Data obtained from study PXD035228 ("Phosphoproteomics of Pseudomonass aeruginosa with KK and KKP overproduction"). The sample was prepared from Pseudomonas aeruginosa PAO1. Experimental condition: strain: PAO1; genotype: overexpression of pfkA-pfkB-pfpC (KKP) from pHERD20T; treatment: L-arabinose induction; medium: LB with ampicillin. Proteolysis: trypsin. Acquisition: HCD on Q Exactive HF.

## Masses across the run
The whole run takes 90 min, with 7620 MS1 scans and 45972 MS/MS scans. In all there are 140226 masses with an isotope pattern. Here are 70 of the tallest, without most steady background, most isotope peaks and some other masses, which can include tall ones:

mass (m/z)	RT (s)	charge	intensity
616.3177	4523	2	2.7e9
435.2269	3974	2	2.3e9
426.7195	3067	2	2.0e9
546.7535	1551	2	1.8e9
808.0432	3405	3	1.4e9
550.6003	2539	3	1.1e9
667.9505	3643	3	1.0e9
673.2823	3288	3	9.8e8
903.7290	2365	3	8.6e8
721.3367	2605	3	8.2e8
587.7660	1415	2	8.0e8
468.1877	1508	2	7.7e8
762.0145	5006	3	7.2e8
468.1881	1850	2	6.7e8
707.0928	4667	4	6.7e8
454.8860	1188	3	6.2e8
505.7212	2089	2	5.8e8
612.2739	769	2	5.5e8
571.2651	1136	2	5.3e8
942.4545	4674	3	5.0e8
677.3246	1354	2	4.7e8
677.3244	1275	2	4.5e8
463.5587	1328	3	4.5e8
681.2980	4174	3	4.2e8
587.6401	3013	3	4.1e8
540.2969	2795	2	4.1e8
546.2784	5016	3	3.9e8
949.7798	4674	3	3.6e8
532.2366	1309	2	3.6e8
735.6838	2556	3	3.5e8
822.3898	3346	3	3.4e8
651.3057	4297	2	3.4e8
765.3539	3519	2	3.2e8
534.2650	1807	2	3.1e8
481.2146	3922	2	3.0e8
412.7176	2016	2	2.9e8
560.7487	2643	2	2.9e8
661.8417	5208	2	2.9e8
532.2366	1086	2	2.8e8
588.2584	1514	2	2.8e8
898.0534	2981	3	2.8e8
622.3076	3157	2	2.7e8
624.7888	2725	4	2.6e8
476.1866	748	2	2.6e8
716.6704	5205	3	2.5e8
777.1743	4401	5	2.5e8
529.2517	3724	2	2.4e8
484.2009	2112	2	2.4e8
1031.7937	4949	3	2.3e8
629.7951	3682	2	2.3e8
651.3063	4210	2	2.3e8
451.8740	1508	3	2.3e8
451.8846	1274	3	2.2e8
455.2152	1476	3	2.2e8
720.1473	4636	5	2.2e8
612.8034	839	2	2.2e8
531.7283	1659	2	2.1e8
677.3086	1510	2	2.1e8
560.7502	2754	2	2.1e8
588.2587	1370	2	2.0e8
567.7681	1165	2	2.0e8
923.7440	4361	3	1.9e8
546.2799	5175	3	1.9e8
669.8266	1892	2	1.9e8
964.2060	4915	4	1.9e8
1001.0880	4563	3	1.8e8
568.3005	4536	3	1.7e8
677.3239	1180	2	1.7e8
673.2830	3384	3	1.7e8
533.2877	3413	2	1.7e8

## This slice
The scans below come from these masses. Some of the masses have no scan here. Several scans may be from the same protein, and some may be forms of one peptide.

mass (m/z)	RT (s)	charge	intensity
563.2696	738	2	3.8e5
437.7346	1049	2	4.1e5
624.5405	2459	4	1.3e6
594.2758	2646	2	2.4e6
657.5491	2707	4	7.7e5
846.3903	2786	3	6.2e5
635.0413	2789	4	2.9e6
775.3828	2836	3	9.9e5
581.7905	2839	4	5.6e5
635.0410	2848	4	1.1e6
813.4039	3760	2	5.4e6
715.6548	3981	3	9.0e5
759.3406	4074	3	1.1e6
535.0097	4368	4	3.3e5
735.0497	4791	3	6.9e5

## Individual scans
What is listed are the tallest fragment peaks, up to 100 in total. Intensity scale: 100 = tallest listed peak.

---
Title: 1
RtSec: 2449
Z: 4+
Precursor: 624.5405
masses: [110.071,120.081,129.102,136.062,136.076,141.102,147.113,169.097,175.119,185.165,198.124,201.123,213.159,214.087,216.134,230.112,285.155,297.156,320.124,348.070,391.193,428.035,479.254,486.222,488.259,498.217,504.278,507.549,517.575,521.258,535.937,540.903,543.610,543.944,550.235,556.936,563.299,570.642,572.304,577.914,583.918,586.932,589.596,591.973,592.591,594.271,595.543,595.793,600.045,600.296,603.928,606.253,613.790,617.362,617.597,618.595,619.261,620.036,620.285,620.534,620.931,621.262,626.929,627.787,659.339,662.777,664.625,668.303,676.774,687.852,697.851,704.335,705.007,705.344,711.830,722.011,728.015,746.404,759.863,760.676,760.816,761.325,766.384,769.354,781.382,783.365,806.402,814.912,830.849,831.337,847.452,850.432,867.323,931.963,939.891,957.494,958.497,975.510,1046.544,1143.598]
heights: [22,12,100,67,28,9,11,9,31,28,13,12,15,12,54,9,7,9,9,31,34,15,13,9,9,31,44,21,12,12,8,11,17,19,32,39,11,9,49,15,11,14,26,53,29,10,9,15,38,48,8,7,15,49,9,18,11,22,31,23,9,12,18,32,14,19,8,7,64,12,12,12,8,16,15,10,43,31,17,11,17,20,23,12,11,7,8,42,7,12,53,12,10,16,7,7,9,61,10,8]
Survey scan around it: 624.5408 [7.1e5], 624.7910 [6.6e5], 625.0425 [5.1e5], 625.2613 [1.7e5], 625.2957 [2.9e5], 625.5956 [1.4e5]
Shortlist: {"SKS(ph)SYYAPHGGHPAQTELLTDR": "55%", "SKSS(ph)YYAPHGGHPAQTELLTDR": "30%", "S(ph)KSSYYAPHGGHPAQTELLTDR": "15%"}
Fragment matches for the leading candidate: 676.774: b(12)++, 975.510: y(8), 216.134: b(2), 847.452: y(7), 617.362: y(5), 572.304: y(10)++, 600.296: p-H3PO4++++ 13C, 504.278: y(4), 814.912: y(15)++, 600.045: p-H3PO4++++, 391.193: y(3), 550.235: b(15)+++, 627.787: b(12)-H3PO4++, 620.285: p-NH3++++, 175.119: y(1), 746.404: y(6), 136.076: imm Y, 620.534: p-NH3++++ 13C, 766.384: y(14)++, 620.036: p-H2O++++, 110.071: imm H, 507.549: b(14)+++, 543.944: y(15)+++ 13C, 626.929: b(17)+++, 760.816: b(14)++, 543.610: y(15)+++, 705.344: y(19)+++ 13C, 931.963: y(17)++, 711.830: b(14)-H3PO4++, 198.124: b(2)-H2O, 479.254: y(8)-H2O++, 769.354: b(7)-H3PO4, 850.432: y(16)++, 697.851: y(13)++, 583.918: b(16)+++, 563.299: y(10)-H2O++, 760.676: y(20)+++, 867.323: b(7), 1046.544: y(9), 169.097: internal AP, 486.222: internal PHGGH, 488.259: y(8)++, 230.112: internal QT, 141.102: internal AP-CO, 297.156: internal PAQ, 1143.598: y(10), 664.625: b(18)+++, 705.007: y(19)+++, 806.402: y(15)-NH3++, 285.155: b(3)-H3PO4, 939.891: b(17)++, 957.494: y(8)-H2O

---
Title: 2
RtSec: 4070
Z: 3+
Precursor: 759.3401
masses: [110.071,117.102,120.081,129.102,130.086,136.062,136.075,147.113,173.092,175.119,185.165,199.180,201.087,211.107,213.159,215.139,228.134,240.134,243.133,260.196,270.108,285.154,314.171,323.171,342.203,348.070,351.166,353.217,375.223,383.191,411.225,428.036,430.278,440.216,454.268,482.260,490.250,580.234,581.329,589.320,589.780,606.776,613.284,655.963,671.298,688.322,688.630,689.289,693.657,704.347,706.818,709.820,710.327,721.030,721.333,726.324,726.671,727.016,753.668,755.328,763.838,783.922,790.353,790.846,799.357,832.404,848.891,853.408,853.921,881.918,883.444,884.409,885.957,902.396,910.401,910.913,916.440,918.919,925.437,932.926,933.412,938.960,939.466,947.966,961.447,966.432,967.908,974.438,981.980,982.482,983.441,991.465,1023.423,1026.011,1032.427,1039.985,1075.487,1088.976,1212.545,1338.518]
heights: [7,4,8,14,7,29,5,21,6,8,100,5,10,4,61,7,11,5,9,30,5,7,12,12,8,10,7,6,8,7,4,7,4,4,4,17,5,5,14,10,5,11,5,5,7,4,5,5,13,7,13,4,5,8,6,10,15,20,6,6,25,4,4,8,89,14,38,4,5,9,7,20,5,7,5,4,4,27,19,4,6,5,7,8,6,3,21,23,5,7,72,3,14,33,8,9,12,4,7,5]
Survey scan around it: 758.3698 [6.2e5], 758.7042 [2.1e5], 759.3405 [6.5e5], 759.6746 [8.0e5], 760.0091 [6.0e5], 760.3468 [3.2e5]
Shortlist: {"VLES(ph)AVANAEHNEGADVDDLK": "99%"}
Fragment matches: 185.165: a(2), 799.357: y(15)++, 983.441: y(19)-H3PO4++, 213.159: b(2), 848.891: y(16)++, 260.196: y(2), 918.919: y(18)-H3PO4++, 763.838: y(14)++, 967.908: y(18)++, 147.113: y(1), 884.409: y(17)++, 482.260: b(5)-H3PO4, 832.404: y(8), 1023.423: y(19)-H2O++, 129.102: y(1)-H2O, 581.329: b(6)-H3PO4, 706.818: y(13)++, 1075.487: y(10), 606.776: y(11)++, 201.087: internal AE, 589.320: y(5), 1039.985: y(20)-H3PO4++, 243.133: internal LE, 790.846: y(15)-NH3++, 1032.427: y(19)++, 375.223: y(3), 342.203: b(3), 130.086: y(1)-NH3, 110.071: imm H, 1212.545: y(11), 671.298: y(12)++, 215.139: internal LE-CO, 285.154: internal VAN, 704.347: y(6), 753.668: p-NH3+++, 755.328: y(14)-NH3++, 961.447: y(9), 173.092: internal AE-CO, 490.250: y(4), 580.234: b(5), 411.225: b(4)-H3PO4, 790.353: y(15)-H2O++, 1088.976: y(20)++

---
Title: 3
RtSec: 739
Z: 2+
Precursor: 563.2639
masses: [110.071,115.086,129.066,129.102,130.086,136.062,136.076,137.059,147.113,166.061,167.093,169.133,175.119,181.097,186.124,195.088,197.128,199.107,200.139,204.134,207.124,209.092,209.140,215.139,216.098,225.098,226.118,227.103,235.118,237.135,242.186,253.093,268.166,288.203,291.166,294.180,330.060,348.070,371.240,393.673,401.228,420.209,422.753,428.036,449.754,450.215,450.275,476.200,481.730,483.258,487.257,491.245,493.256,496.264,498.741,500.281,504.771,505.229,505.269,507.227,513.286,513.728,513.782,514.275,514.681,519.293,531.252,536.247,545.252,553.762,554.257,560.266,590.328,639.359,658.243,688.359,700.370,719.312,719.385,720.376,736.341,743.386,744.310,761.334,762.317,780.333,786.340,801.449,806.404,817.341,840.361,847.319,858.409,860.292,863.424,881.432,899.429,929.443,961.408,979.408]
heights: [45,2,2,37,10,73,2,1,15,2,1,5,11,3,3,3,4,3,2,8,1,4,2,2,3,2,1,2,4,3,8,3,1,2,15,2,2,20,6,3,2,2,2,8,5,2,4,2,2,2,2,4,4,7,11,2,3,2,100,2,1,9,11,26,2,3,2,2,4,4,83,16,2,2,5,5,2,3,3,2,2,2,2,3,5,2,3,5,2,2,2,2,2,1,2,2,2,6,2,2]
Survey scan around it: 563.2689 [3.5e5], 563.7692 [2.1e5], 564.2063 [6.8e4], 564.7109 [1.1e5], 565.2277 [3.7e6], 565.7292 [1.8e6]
Shortlist: {"EPLKS(ph)AESGK": "99%"}
Fragment matches: 554.257: p-H2O++, 129.102: y(1)-H2O, 514.275: p-H3PO4++, 560.266: y(6)-H3PO4, 147.113: y(1), 291.166: y(3), 498.741: y(9)++, 130.086: y(1)-NH3, 204.134: y(2), 688.359: y(7)-H3PO4, 801.449: y(8)-H3PO4, 658.243: y(6), 449.754: y(9)-H3PO4++, 491.245: y(5), 209.092: b(2)-H2O, 450.275: b(4)-H2O, 199.107: a(2), 186.124: y(2)-H2O, 786.340: y(7), 393.673: y(7)++, 420.209: y(4), 401.228: y(8)-H3PO4++, 817.341: b(7)-H2O, 899.429: y(8), 979.408: b(9), 450.215: y(8)++, 227.103: b(2), 961.408: b(9)-H2O, 881.432: b(9)-H3PO4

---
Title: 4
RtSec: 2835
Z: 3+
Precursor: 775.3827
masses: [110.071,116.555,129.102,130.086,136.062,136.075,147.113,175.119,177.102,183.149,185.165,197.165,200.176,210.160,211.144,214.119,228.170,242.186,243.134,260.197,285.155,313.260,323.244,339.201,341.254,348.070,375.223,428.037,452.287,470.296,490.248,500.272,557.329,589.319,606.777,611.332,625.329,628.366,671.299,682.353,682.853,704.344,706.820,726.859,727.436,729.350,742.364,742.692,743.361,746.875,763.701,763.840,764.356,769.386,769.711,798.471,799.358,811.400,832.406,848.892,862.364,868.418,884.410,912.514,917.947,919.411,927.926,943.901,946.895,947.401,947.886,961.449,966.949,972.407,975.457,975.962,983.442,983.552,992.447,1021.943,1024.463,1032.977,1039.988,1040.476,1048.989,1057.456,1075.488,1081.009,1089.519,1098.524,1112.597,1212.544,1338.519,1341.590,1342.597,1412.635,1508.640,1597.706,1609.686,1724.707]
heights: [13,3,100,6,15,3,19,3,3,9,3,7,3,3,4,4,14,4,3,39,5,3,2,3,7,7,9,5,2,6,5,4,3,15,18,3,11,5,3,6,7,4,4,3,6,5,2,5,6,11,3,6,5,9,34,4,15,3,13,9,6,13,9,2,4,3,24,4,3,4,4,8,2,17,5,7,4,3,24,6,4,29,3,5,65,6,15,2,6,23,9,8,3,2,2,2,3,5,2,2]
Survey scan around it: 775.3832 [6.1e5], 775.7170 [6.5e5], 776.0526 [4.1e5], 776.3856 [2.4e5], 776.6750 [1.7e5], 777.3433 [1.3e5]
Relative to scan 2, the neutral mass is about 48.13 Da heavier. Recurring here: that scan's y(11), y(11)++, y(12)++, y(13)++, y(14)++, y(15)++, y(16)++ and y(17)++. Shifted by that mass: scan 2's b(5) to 628.366 (b(6) here).
Shortlist: {"KVLESAVANAEHNEGADVDDLK": "99%"}
Fragment matches: 129.102: y(1)-H2O, 1048.989: y(20)++, 260.197: y(2), 769.711: p-NH3+++, 1032.977: b(20)++, 992.447: y(19)++, 927.926: y(18)++, 1098.524: y(21)++, 147.113: y(1), 606.777: y(11)++, 1075.488: y(10), 589.319: y(5), 799.358: y(15)++, 228.170: b(2), 832.406: y(8), 868.418: b(17)++, 110.071: imm H, 746.875: b(14)++, 625.329: b(12)++, 848.892: y(16)++, 375.223: y(3), 769.386: p-H2O+++, 1112.597: b(11), 884.410: y(17)++, 961.449: y(9), 1212.544: y(11), 341.254: b(3), 975.962: b(19)++ 13C, 682.853: b(13)++ 13C, 727.436: b(7), 130.086: y(1)-NH3, 682.353: b(13)++, 763.840: y(14)++, 470.296: b(4), 1089.519: b(21)++, 490.248: y(4), 628.366: b(6), 285.155: internal VAN, 975.457: b(19)++, 1597.706: y(15), 1040.476: y(20)-NH3++, 1024.463: b(20)-NH3++, 798.471: b(8), 983.442: y(19)-H2O++, 242.186: y(2)-H2O, 211.144: b(2)-NH3, 704.344: y(6), 706.820: y(13)++, 917.947: b(18)++, 210.160: b(2)-H2O, 671.299: y(12)++, 1039.988: y(20)-H2O++, 200.176: a(2), 243.134: internal LE, 983.552: b(10), 313.260: a(3), 557.329: b(5), 919.411: y(18)-NH3++, 1081.009: b(21)-NH3++, 452.287: b(4)-H2O, 912.514: b(9), 1342.597: y(12) 13C, 1412.635: y(13), 1341.590: y(12), 323.244: b(3)-H2O, 966.949: b(19)-NH3++

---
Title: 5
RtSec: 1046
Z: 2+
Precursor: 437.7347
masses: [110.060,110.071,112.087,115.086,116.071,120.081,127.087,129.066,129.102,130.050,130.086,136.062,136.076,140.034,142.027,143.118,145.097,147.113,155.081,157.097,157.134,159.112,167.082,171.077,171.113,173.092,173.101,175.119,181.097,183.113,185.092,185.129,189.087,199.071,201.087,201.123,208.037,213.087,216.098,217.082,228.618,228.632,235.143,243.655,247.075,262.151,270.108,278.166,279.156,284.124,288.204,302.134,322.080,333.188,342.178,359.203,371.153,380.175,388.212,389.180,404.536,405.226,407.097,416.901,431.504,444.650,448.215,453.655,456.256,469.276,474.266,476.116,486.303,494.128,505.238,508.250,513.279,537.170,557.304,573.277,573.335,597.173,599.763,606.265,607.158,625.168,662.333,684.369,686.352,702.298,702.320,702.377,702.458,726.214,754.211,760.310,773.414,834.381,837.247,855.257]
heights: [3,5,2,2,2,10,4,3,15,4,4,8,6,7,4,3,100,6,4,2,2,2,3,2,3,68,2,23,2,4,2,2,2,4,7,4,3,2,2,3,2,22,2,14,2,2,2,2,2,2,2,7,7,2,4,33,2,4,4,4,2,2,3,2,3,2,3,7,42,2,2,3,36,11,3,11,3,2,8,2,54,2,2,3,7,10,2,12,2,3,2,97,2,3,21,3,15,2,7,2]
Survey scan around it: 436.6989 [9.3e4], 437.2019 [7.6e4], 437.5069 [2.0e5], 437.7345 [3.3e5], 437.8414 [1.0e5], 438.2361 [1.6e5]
Shortlist: {"TAESPTIR": "90%"}
Fragment matches: 145.097: a(2), 702.377: y(6), 173.092: b(2), 573.335: y(5), 486.303: y(4), 175.119: y(1), 773.414: y(7), 243.655: y(4)++, 684.369: y(6)-H2O, 302.134: b(3), 201.087: internal AE, 199.071: internal ES-H2O, 155.081: b(2)-H2O, 217.082: internal ES, 167.082: internal SP-H2O, 157.097: internal SP-CO, 469.276: y(4)-NH3, 278.166: y(5)-H2O++, 371.153: b(4)-H2O, 185.092: internal SP, 189.087: internal ES-CO, 288.204: y(2), 112.087: imm R-NH3, 284.124: b(3)-H2O, 235.143: y(4)-NH3++

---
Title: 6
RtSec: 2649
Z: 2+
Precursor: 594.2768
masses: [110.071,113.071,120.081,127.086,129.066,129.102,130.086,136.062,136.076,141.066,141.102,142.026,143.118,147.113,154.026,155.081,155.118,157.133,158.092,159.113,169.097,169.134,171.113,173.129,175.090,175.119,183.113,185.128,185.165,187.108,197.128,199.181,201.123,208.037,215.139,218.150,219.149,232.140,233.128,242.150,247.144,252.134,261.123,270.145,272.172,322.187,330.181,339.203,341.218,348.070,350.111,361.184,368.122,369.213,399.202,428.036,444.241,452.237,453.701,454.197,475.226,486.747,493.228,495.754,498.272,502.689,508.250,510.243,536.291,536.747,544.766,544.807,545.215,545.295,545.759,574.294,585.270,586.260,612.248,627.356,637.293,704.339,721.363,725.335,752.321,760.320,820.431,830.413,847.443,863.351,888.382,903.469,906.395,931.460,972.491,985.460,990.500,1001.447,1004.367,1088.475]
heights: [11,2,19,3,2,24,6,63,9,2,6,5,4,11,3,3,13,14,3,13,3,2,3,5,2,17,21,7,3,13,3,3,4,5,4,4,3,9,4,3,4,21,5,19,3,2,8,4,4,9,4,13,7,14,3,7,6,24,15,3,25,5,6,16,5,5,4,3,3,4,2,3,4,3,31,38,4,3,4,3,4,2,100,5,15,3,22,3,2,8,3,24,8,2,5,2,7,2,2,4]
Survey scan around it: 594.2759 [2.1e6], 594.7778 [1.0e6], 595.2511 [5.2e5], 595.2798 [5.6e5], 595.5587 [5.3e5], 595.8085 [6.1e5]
Shortlist: {"VST(ph)VFVNEGR": "99%"}
Fragment matches: 721.363: y(6), 574.294: y(5), 475.226: y(4), 903.469: y(8)-H3PO4, 452.237: y(8)-H3PO4++, 820.431: y(7), 120.081: imm F, 270.145: b(3)-H3PO4, 175.119: y(1), 495.754: y(9)-H3PO4++, 369.213: b(4)-H3PO4, 361.184: y(3), 159.113: a(2), 187.108: b(2), 232.140: y(2), 368.122: b(3), 990.500: y(9)-H3PO4, 350.111: b(3)-H2O, 585.270: p-H2O++, 247.144: internal VF, 1088.475: y(9), 219.149: internal VF-CO, 169.097: b(2)-H2O, 158.092: y(1)-NH3, 1001.447: y(8), 704.339: y(6)-NH3

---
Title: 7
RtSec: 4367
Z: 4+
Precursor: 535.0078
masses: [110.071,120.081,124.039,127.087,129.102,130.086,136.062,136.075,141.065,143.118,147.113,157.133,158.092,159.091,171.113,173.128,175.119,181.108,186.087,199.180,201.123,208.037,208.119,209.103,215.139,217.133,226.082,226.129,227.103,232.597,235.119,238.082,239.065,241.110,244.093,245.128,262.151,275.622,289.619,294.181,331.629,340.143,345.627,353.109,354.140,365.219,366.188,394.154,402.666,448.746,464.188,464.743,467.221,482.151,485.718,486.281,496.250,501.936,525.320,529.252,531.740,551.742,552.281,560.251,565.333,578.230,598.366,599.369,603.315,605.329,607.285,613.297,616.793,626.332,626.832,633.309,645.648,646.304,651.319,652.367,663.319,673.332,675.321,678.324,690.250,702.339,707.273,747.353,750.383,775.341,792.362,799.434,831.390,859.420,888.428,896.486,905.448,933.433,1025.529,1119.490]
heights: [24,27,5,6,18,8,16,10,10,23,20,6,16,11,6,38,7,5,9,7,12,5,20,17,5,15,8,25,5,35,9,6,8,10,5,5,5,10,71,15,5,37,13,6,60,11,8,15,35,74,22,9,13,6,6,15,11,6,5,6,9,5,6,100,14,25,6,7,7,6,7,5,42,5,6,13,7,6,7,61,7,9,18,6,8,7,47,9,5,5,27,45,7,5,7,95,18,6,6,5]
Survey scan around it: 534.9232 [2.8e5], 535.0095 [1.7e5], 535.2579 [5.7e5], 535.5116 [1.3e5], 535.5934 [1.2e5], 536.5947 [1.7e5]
Shortlist: {"NAPHTAAELLGEWNHAYSR": "99%"}
Fragment matches: 560.251: y(9)++, 616.793: y(10)++, 792.362: b(8), 110.071: imm H, 905.448: b(9), 158.092: a(2), 467.221: y(7)++, 633.309: y(5), 496.250: y(4), 159.091: imm W, 136.075: imm Y, 747.353: y(6), 186.087: b(2), 673.332: y(11)++, 531.740: y(8)++, 175.119: y(1), 607.285: internal PHTAAE, 651.319: y(17)+++, 663.319: b(7), 888.428: b(9)-NH3, 933.433: y(7), 262.151: y(2), 859.420: y(15)++, 551.742: y(9)-NH3++, 245.128: y(2)-NH3, 775.341: b(8)-NH3, 1119.490: y(9)

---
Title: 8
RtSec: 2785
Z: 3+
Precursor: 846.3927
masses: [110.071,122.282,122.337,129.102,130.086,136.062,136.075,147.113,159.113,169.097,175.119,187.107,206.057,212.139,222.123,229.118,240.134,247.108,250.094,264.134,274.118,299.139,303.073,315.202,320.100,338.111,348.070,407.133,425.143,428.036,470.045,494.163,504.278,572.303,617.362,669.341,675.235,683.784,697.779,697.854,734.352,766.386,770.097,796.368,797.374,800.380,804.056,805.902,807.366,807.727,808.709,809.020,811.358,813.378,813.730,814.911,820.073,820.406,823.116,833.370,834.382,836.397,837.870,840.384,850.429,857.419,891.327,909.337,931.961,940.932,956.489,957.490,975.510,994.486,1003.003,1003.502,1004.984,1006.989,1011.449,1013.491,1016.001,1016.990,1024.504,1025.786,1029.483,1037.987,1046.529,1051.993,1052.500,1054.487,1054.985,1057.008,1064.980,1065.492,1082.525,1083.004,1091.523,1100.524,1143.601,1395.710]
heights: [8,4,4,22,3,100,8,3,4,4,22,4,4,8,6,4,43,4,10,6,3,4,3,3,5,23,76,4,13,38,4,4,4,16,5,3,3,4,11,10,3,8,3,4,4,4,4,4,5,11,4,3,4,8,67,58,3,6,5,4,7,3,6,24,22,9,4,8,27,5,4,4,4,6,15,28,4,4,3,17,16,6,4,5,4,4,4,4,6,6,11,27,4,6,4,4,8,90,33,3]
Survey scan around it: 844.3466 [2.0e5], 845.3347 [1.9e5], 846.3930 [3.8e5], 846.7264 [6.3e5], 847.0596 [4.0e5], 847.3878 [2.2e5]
Shortlist: {"(ac)-S(ph)KSSYYAPHGGHPAQTELLTDR": "70%", "S(ph)K(ac)SSYYAPHGGHPAQTELLTDR": "30%"}
Fragment matches for the leading candidate: 1100.524: y(20)++, 813.730: p-H3PO4+++, 814.911: y(15)++, 240.134: b(2)-H3PO4, 1143.601: y(10), 1057.008: y(19)++, 931.961: y(17)++, 840.384: p-H2O+++, 338.111: b(2), 175.119: y(1), 850.429: y(16)++, 1013.491: y(18)++, 572.303: y(10)++, 425.143: b(3), 697.779: b(12)++, 697.854: y(13)++, 110.071: imm H, 136.075: imm Y, 766.386: y(14)++, 1091.523: y(20)-H2O++, 909.337: b(7), 320.100: b(2)-H2O, 617.362: y(5), 975.510: y(8), 1004.984: y(18)-NH3++, 407.133: b(3)-H2O, 805.902: y(15)-H2O++, 891.327: b(7)-H2O, 494.163: b(4)-H2O, 169.097: internal AP, 811.358: b(7)-H3PO4, 1064.980: b(19)-H2O++, 504.278: y(4), 675.235: b(5), 669.341: y(12)++

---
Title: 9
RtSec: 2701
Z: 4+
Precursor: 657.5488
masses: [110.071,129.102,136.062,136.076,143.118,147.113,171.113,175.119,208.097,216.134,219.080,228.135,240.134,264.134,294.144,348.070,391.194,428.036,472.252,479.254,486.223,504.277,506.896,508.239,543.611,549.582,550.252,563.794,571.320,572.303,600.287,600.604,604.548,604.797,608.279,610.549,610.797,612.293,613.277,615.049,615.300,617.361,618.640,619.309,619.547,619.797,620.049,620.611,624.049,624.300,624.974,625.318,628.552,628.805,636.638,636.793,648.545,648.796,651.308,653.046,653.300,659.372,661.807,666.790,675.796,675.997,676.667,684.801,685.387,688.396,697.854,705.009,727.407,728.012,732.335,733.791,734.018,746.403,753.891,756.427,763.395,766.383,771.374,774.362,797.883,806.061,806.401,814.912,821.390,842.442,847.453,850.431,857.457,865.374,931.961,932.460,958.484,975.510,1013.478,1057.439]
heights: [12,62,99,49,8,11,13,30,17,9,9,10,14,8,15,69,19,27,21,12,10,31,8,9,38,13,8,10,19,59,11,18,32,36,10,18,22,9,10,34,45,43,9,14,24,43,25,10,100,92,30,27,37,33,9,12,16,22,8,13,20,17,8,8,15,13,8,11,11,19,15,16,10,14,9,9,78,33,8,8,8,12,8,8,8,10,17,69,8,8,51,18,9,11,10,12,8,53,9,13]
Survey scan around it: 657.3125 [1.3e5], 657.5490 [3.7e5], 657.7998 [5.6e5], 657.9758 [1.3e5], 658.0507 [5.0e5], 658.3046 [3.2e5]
Shortlist: {"MSKSSY(ph)YAPHGGHPAQTELLTDR picked at isotope +1": "30%", "MSKSS(ph)YYAPHGGHPAQTELLTDR picked at isotope +1": "30%", "MSKS(ph)SYYAPHGGHPAQTELLTDR picked at isotope +1": "30%"}
Fragment matches for the leading candidate: 814.912: y(15)++, 572.303: y(10)++, 975.510: y(8), 847.453: y(7), 136.076: imm Y, 617.361: y(5), 543.611: y(15)+++, 746.403: y(6), 504.277: y(4), 175.119: y(1), 653.300: p-NH3++++ 13C, 391.194: y(3), 850.431: y(16)++, 806.401: y(15)-NH3++, 697.854: y(13)++, 653.046: p-NH3++++, 932.460: y(17)++ 13C, 110.071: imm H, 766.383: y(14)++, 479.254: y(8)-H2O++, 563.794: y(10)-NH3++, 931.961: y(17)++, 486.223: internal PHGGH, 219.080: b(2), 958.484: y(8)-NH3

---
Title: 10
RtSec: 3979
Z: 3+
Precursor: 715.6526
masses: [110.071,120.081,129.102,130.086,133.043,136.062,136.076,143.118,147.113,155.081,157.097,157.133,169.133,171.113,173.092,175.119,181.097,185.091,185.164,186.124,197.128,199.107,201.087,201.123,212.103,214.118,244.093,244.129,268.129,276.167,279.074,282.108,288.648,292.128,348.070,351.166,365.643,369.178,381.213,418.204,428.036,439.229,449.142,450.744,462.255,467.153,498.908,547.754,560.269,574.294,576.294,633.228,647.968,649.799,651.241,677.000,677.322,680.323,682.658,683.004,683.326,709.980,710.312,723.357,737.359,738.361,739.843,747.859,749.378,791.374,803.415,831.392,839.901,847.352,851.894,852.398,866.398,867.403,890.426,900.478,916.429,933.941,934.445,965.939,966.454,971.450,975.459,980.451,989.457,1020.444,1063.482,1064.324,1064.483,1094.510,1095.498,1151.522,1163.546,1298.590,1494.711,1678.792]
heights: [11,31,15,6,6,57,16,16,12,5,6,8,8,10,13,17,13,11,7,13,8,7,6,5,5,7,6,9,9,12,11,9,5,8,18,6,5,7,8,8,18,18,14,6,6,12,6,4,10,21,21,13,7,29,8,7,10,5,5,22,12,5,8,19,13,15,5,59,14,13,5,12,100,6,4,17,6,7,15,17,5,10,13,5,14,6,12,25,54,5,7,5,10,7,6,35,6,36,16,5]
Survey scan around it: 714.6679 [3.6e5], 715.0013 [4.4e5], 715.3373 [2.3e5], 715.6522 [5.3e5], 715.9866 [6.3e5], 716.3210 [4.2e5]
Shortlist: {"PT(ph)STPSPVFGNQEFHYTR": "90%", "PTS(ph)TPSPVFGNQEFHYTR": "5%"}
Fragment matches for the leading candidate: 839.901: y(14)++, 747.859: y(12)++, 1298.590: y(10), 1151.522: y(9), 120.081: imm F, 649.799: y(10)++, 980.451: y(7), 576.294: y(4), 723.357: y(5), 439.229: y(3), 175.119: y(1), 852.398: y(6), 136.076: imm Y, 1494.711: y(12), 890.426: y(15)++, 449.142: b(4)-H2O, 749.378: b(8)-H3PO4, 934.445: y(16)++ 13C, 791.374: y(13)++, 181.097: b(2)-H3PO4, 633.228: b(6)-H2O, 975.459: y(17)-H3PO4++, 276.167: y(2), 831.392: y(14)-NH3++, 467.153: b(4), 279.074: b(2), 185.091: internal PS, 110.071: imm H, 171.113: internal TP-CO, 933.941: y(16)++, 268.129: b(3)-H3PO4, 381.213: internal PSPV, 197.128: internal PV, 651.241: b(6), 169.133: internal PV-CO, 710.312: p-NH3+++ 13C, 1094.510: y(8), 199.107: internal TP, 369.178: b(4)-H3PO4, 847.352: b(8), 157.097: internal PS-CO, 1678.792: y(14), 709.980: p-NH3+++, 288.648: y(4)++, 547.754: y(8)++

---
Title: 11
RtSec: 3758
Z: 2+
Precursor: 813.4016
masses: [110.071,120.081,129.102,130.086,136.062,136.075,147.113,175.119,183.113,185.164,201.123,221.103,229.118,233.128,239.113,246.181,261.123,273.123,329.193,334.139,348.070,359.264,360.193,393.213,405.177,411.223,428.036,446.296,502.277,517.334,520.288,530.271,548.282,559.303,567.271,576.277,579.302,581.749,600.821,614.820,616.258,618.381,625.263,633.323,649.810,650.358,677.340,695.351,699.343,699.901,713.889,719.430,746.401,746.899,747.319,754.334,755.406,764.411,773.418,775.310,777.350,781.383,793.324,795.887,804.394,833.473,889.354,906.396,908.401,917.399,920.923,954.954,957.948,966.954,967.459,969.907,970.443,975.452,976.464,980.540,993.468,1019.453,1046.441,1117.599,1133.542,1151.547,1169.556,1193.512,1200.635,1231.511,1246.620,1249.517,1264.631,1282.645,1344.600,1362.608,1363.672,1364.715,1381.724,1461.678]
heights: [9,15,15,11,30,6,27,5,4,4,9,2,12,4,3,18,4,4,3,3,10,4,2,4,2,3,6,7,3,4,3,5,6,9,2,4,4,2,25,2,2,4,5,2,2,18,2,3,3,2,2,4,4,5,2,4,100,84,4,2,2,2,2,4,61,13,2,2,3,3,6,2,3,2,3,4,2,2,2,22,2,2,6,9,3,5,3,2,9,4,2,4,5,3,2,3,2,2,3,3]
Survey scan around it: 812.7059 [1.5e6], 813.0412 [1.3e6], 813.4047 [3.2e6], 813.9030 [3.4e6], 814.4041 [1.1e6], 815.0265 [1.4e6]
Shortlist: {"EVVT(ph)HFNTTASLVK": "99%"}
Fragment matches: 764.411: p-H3PO4++, 804.394: p-H2O++, 147.113: y(1), 600.821: y(11)-H3PO4++, 980.540: y(9), 246.181: y(2), 650.358: y(12)-H3PO4++, 129.102: y(1)-H2O, 120.081: imm F, 833.473: y(8), 229.118: b(2), 130.086: y(1)-NH3, 1117.599: y(10), 1200.635: y(11)-H3PO4, 201.123: a(2), 559.303: y(10)++, 110.071: imm H, 446.296: y(4), 548.282: b(5)-H3PO4, 625.263: b(11)-H2O++, 1249.517: b(11)-H2O, 719.430: y(7), 359.264: y(3), 517.334: y(5), 618.381: y(6), 1362.608: b(12)-H2O, 1282.645: b(12)-H3PO4, 1169.556: b(11)-H3PO4, 695.351: b(6)-H3PO4, 1461.678: b(13)-H2O, 699.343: y(12)++, 411.223: b(4)-H3PO4, 889.354: b(7)-H2O, 581.749: b(10)-H2O++, 649.810: y(11)++, 775.310: b(6)-H2O, 793.324: b(6)

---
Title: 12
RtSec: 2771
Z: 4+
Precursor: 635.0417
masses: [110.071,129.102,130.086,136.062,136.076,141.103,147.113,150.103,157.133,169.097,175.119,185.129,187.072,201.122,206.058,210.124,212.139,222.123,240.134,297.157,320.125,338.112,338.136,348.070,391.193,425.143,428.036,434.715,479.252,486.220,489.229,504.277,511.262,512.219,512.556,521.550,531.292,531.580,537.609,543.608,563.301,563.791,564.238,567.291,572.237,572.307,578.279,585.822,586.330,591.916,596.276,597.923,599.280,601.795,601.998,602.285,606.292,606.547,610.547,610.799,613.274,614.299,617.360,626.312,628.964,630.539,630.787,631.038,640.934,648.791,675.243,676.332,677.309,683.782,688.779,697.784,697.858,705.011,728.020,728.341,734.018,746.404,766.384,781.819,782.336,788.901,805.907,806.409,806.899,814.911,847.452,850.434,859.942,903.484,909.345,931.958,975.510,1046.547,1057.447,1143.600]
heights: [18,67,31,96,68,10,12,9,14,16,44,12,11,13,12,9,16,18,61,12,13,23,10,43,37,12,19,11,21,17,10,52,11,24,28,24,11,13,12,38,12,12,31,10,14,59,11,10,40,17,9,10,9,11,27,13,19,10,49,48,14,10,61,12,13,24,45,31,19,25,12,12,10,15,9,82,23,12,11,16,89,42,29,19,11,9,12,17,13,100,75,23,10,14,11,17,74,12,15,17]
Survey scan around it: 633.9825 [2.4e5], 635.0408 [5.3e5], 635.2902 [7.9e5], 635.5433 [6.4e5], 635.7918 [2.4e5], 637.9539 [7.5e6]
Shortlist: {"(ac)-S(ph)KSSYYAPHGGHPAQTELLTDR": "40%", "(ac)-SKSSY(ph)YAPHGGHPAQTELLTDR": "35%", "(ac)-SKS(ph)SYYAPHGGHPAQTELLTDR": "10%", "S(ph)K(ac)SSYYAPHGGHPAQTELLTDR": "5%"}
Fragment matches for the leading candidate: 814.911: y(15)++, 734.018: y(20)+++, 697.784: b(12)++, 847.452: y(7), 975.510: y(8), 136.076: imm Y, 240.134: b(2)-H3PO4, 617.360: y(5), 572.307: y(10)++, 504.277: y(4), 610.547: p-H3PO4++++, 610.799: p-H3PO4++++ 13C, 630.787: p-NH3++++, 175.119: y(1), 746.404: y(6), 543.608: y(15)+++, 391.193: y(3), 564.238: b(15)+++, 631.038: p-NH3++++ 13C, 766.384: y(14)++, 648.791: b(12)-H3PO4++, 521.550: b(14)+++, 630.539: p-H2O++++, 697.858: y(13)++, 338.112: b(2), 850.434: y(16)++, 479.252: y(8)-H2O++, 640.934: b(17)+++, 781.819: b(14)++, 110.071: imm H, 486.220: internal PHGGH, 1143.600: y(10), 806.409: y(15)-H2O++ 13C, 931.958: y(17)++, 169.097: internal AP, 572.237: b(9)++, 320.125: internal SSY-H2O, 805.907: y(15)-H2O++, 1046.547: y(9), 563.791: y(10)-NH3++, 425.143: b(3), 297.157: internal PAQ, 705.011: y(19)+++, 675.243: b(5), 563.301: y(10)-H2O++, 909.345: b(7), 511.262: y(14)+++, 338.136: internal SSY, 141.103: internal AP-CO, 597.923: b(16)+++, 567.291: y(16)+++, 688.779: b(12)-H2O++

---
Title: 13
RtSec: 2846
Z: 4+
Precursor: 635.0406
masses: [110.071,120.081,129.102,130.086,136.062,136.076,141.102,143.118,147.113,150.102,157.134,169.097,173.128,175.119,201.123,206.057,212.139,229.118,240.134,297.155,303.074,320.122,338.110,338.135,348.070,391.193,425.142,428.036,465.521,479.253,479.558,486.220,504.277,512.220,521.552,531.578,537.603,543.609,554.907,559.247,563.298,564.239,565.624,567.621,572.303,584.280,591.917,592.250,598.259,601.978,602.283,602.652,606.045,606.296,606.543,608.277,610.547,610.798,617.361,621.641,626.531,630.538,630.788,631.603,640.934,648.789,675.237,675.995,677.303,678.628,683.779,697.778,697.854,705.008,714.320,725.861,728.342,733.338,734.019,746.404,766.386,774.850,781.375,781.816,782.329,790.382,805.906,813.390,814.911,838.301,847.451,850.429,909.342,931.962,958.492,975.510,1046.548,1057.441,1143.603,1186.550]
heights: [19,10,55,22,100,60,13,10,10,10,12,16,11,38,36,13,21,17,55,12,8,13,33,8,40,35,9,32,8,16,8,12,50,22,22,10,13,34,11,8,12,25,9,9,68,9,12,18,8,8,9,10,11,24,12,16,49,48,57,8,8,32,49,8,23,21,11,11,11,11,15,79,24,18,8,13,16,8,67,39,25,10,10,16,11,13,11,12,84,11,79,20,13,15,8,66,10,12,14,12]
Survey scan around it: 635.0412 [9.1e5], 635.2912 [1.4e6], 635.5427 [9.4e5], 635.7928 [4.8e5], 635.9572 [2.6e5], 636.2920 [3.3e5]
Shortlist: {"(ac)-S(ph)KSSYYAPHGGHPAQTELLTDR": "40%", "(ac)-SKSSY(ph)YAPHGGHPAQTELLTDR": "35%", "(ac)-SKS(ph)SYYAPHGGHPAQTELLTDR": "10%", "S(ph)K(ac)SSYYAPHGGHPAQTELLTDR": "5%"}
Fragment matches for the leading candidate: 814.911: y(15)++, 847.451: y(7), 697.778: b(12)++, 572.303: y(10)++, 734.019: y(20)+++, 975.510: y(8), 136.076: imm Y, 617.361: y(5), 240.134: b(2)-H3PO4, 504.277: y(4), 610.547: p-H3PO4++++, 630.788: p-NH3++++, 610.798: p-H3PO4++++ 13C, 746.404: y(6), 175.119: y(1), 391.193: y(3), 543.609: y(15)+++, 338.110: b(2), 630.538: p-H2O++++, 564.239: b(15)+++, 766.386: y(14)++, 697.854: y(13)++, 640.934: b(17)+++, 521.552: b(14)+++, 648.789: b(12)-H3PO4++, 850.429: y(16)++, 110.071: imm H, 705.008: y(19)+++, 479.253: y(8)-H2O++, 169.097: internal AP, 931.962: y(17)++, 1143.603: y(10), 909.342: b(7), 141.102: internal AP-CO, 320.122: internal SSY-H2O, 486.220: internal PHGGH, 563.298: y(10)-H2O++, 297.155: internal PAQ, 675.995: y(18)+++, 678.628: b(18)+++, 838.301: b(6), 805.906: y(15)-H2O++, 675.237: b(5), 1046.548: y(9), 425.142: b(3), 621.641: y(17)+++, 958.492: y(8)-NH3, 465.521: b(12)+++, 338.135: internal SSY

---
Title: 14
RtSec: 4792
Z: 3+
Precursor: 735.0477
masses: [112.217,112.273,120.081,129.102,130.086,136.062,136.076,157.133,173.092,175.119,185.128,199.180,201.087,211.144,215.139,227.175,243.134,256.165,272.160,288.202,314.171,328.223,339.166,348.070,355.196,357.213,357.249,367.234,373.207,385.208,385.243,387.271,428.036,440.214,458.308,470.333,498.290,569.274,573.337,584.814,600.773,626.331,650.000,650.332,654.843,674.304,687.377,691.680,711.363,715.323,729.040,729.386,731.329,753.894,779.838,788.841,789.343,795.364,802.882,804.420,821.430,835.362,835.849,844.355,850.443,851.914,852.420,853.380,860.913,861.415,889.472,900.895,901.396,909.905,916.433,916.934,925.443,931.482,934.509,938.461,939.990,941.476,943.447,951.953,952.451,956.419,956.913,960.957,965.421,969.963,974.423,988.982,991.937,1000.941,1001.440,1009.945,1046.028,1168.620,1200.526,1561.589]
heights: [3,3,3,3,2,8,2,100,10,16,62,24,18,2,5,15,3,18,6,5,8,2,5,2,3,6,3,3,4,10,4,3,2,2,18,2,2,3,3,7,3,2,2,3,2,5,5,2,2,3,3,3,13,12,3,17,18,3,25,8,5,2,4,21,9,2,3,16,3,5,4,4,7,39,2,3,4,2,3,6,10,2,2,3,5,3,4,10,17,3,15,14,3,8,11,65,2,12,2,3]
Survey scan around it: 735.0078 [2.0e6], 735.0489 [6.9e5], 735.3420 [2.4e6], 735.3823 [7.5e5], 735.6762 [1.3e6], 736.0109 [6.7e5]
Shortlist: {"ILTGITPTGT(ph)PHLGNYAGAIR": "99%"}
Fragment matches: 802.882: y(15)++, 199.180: a(2), 175.119: y(1), 227.175: b(2), 988.982: y(19)++, 753.894: y(15)-H3PO4++, 1168.620: y(11), 939.990: y(19)-H3PO4++, 804.420: y(16)-H3PO4++, 584.814: y(11)++, 272.160: internal LTG, 938.461: y(18)++, 821.430: y(8), 288.202: y(2), 373.207: internal TGIT, 385.243: b(4), 889.472: y(18)-H3PO4++, 367.234: b(4)-H2O, 357.249: a(4), 729.040: p-H2O+++, 934.509: y(9), 136.076: imm Y, 328.223: b(3), 626.331: y(12)-H3PO4++, 711.363: b(14)-H2O++, 654.843: y(13)-H3PO4++

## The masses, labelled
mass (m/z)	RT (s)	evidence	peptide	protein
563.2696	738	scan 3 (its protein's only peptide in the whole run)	EPLKS(ph)AESGK	trpS (rests on one peptide)
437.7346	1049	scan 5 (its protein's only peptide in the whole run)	TAESPTIR	N-acetyltransferase domain-containing protein (Q9I3W7) (rests on one peptide)
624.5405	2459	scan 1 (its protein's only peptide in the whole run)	SKS(ph)SYYAPHGGHPAQTELLTDR (site uncertain)	Cupin type-2 domain-containing protein (Q9I4J5) (rests on one peptide)
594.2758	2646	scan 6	VST(ph)VFVNEGR	rplV
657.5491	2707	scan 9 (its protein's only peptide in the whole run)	MSKSSY(ph)YAPHGGHPAQTELLTDR picked at isotope +1 (site uncertain)	Cupin type-2 domain-containing protein (Q9I4J5) (rests on one peptide)
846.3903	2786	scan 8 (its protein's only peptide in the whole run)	(ac)-S(ph)KSSYYAPHGGHPAQTELLTDR (site uncertain)	Cupin type-2 domain-containing protein (Q9I4J5) (rests on one peptide)
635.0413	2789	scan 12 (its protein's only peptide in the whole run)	(ac)-S(ph)KSSYYAPHGGHPAQTELLTDR (site uncertain)	Cupin type-2 domain-containing protein (Q9I4J5) (rests on one peptide)
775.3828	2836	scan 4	KVLESAVANAEHNEGADVDDLK	rplV
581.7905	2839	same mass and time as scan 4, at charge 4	KVLESAVANAEHNEGADVDDLK	rplV
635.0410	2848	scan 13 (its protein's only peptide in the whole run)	(ac)-S(ph)KSSYYAPHGGHPAQTELLTDR (site uncertain)	Cupin type-2 domain-containing protein (Q9I4J5) (rests on one peptide)
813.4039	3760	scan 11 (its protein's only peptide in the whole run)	EVVT(ph)HFNTTASLVK	Z-ring associated protein G (Q9HVX4) (rests on one peptide)
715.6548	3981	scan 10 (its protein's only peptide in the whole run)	PT(ph)STPSPVFGNQEFHYTR (site uncertain)	cheR2 (rests on one peptide)
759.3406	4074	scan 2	VLES(ph)AVANAEHNEGADVDDLK	rplV
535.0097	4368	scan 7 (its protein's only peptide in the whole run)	NAPHTAAELLGEWNHAYSR	gcvP1 (rests on one peptide)
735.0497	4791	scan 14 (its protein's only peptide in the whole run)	ILTGITPTGT(ph)PHLGNYAGAIR	trpS (rests on one peptide)

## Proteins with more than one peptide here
- Scans 1, 8, 9, 12 and 13: 2 peptides of Cupin type-2 domain-containing protein (PA1140, Q9I4J5). These scans cover residues 1-23 of its 278 residues.
- Scans 2, 4 and 6: 3 peptides of Large ribosomal subunit protein uL22 (rplV, Q9HWE0). These scans cover residues 49-80 of its 110 residues.
- Scans 3 and 14: 2 peptides of Tryptophan--tRNA ligase (trpS, Q9HVX6). These scans cover residues 5-25 and 338-347 of its 448 residues.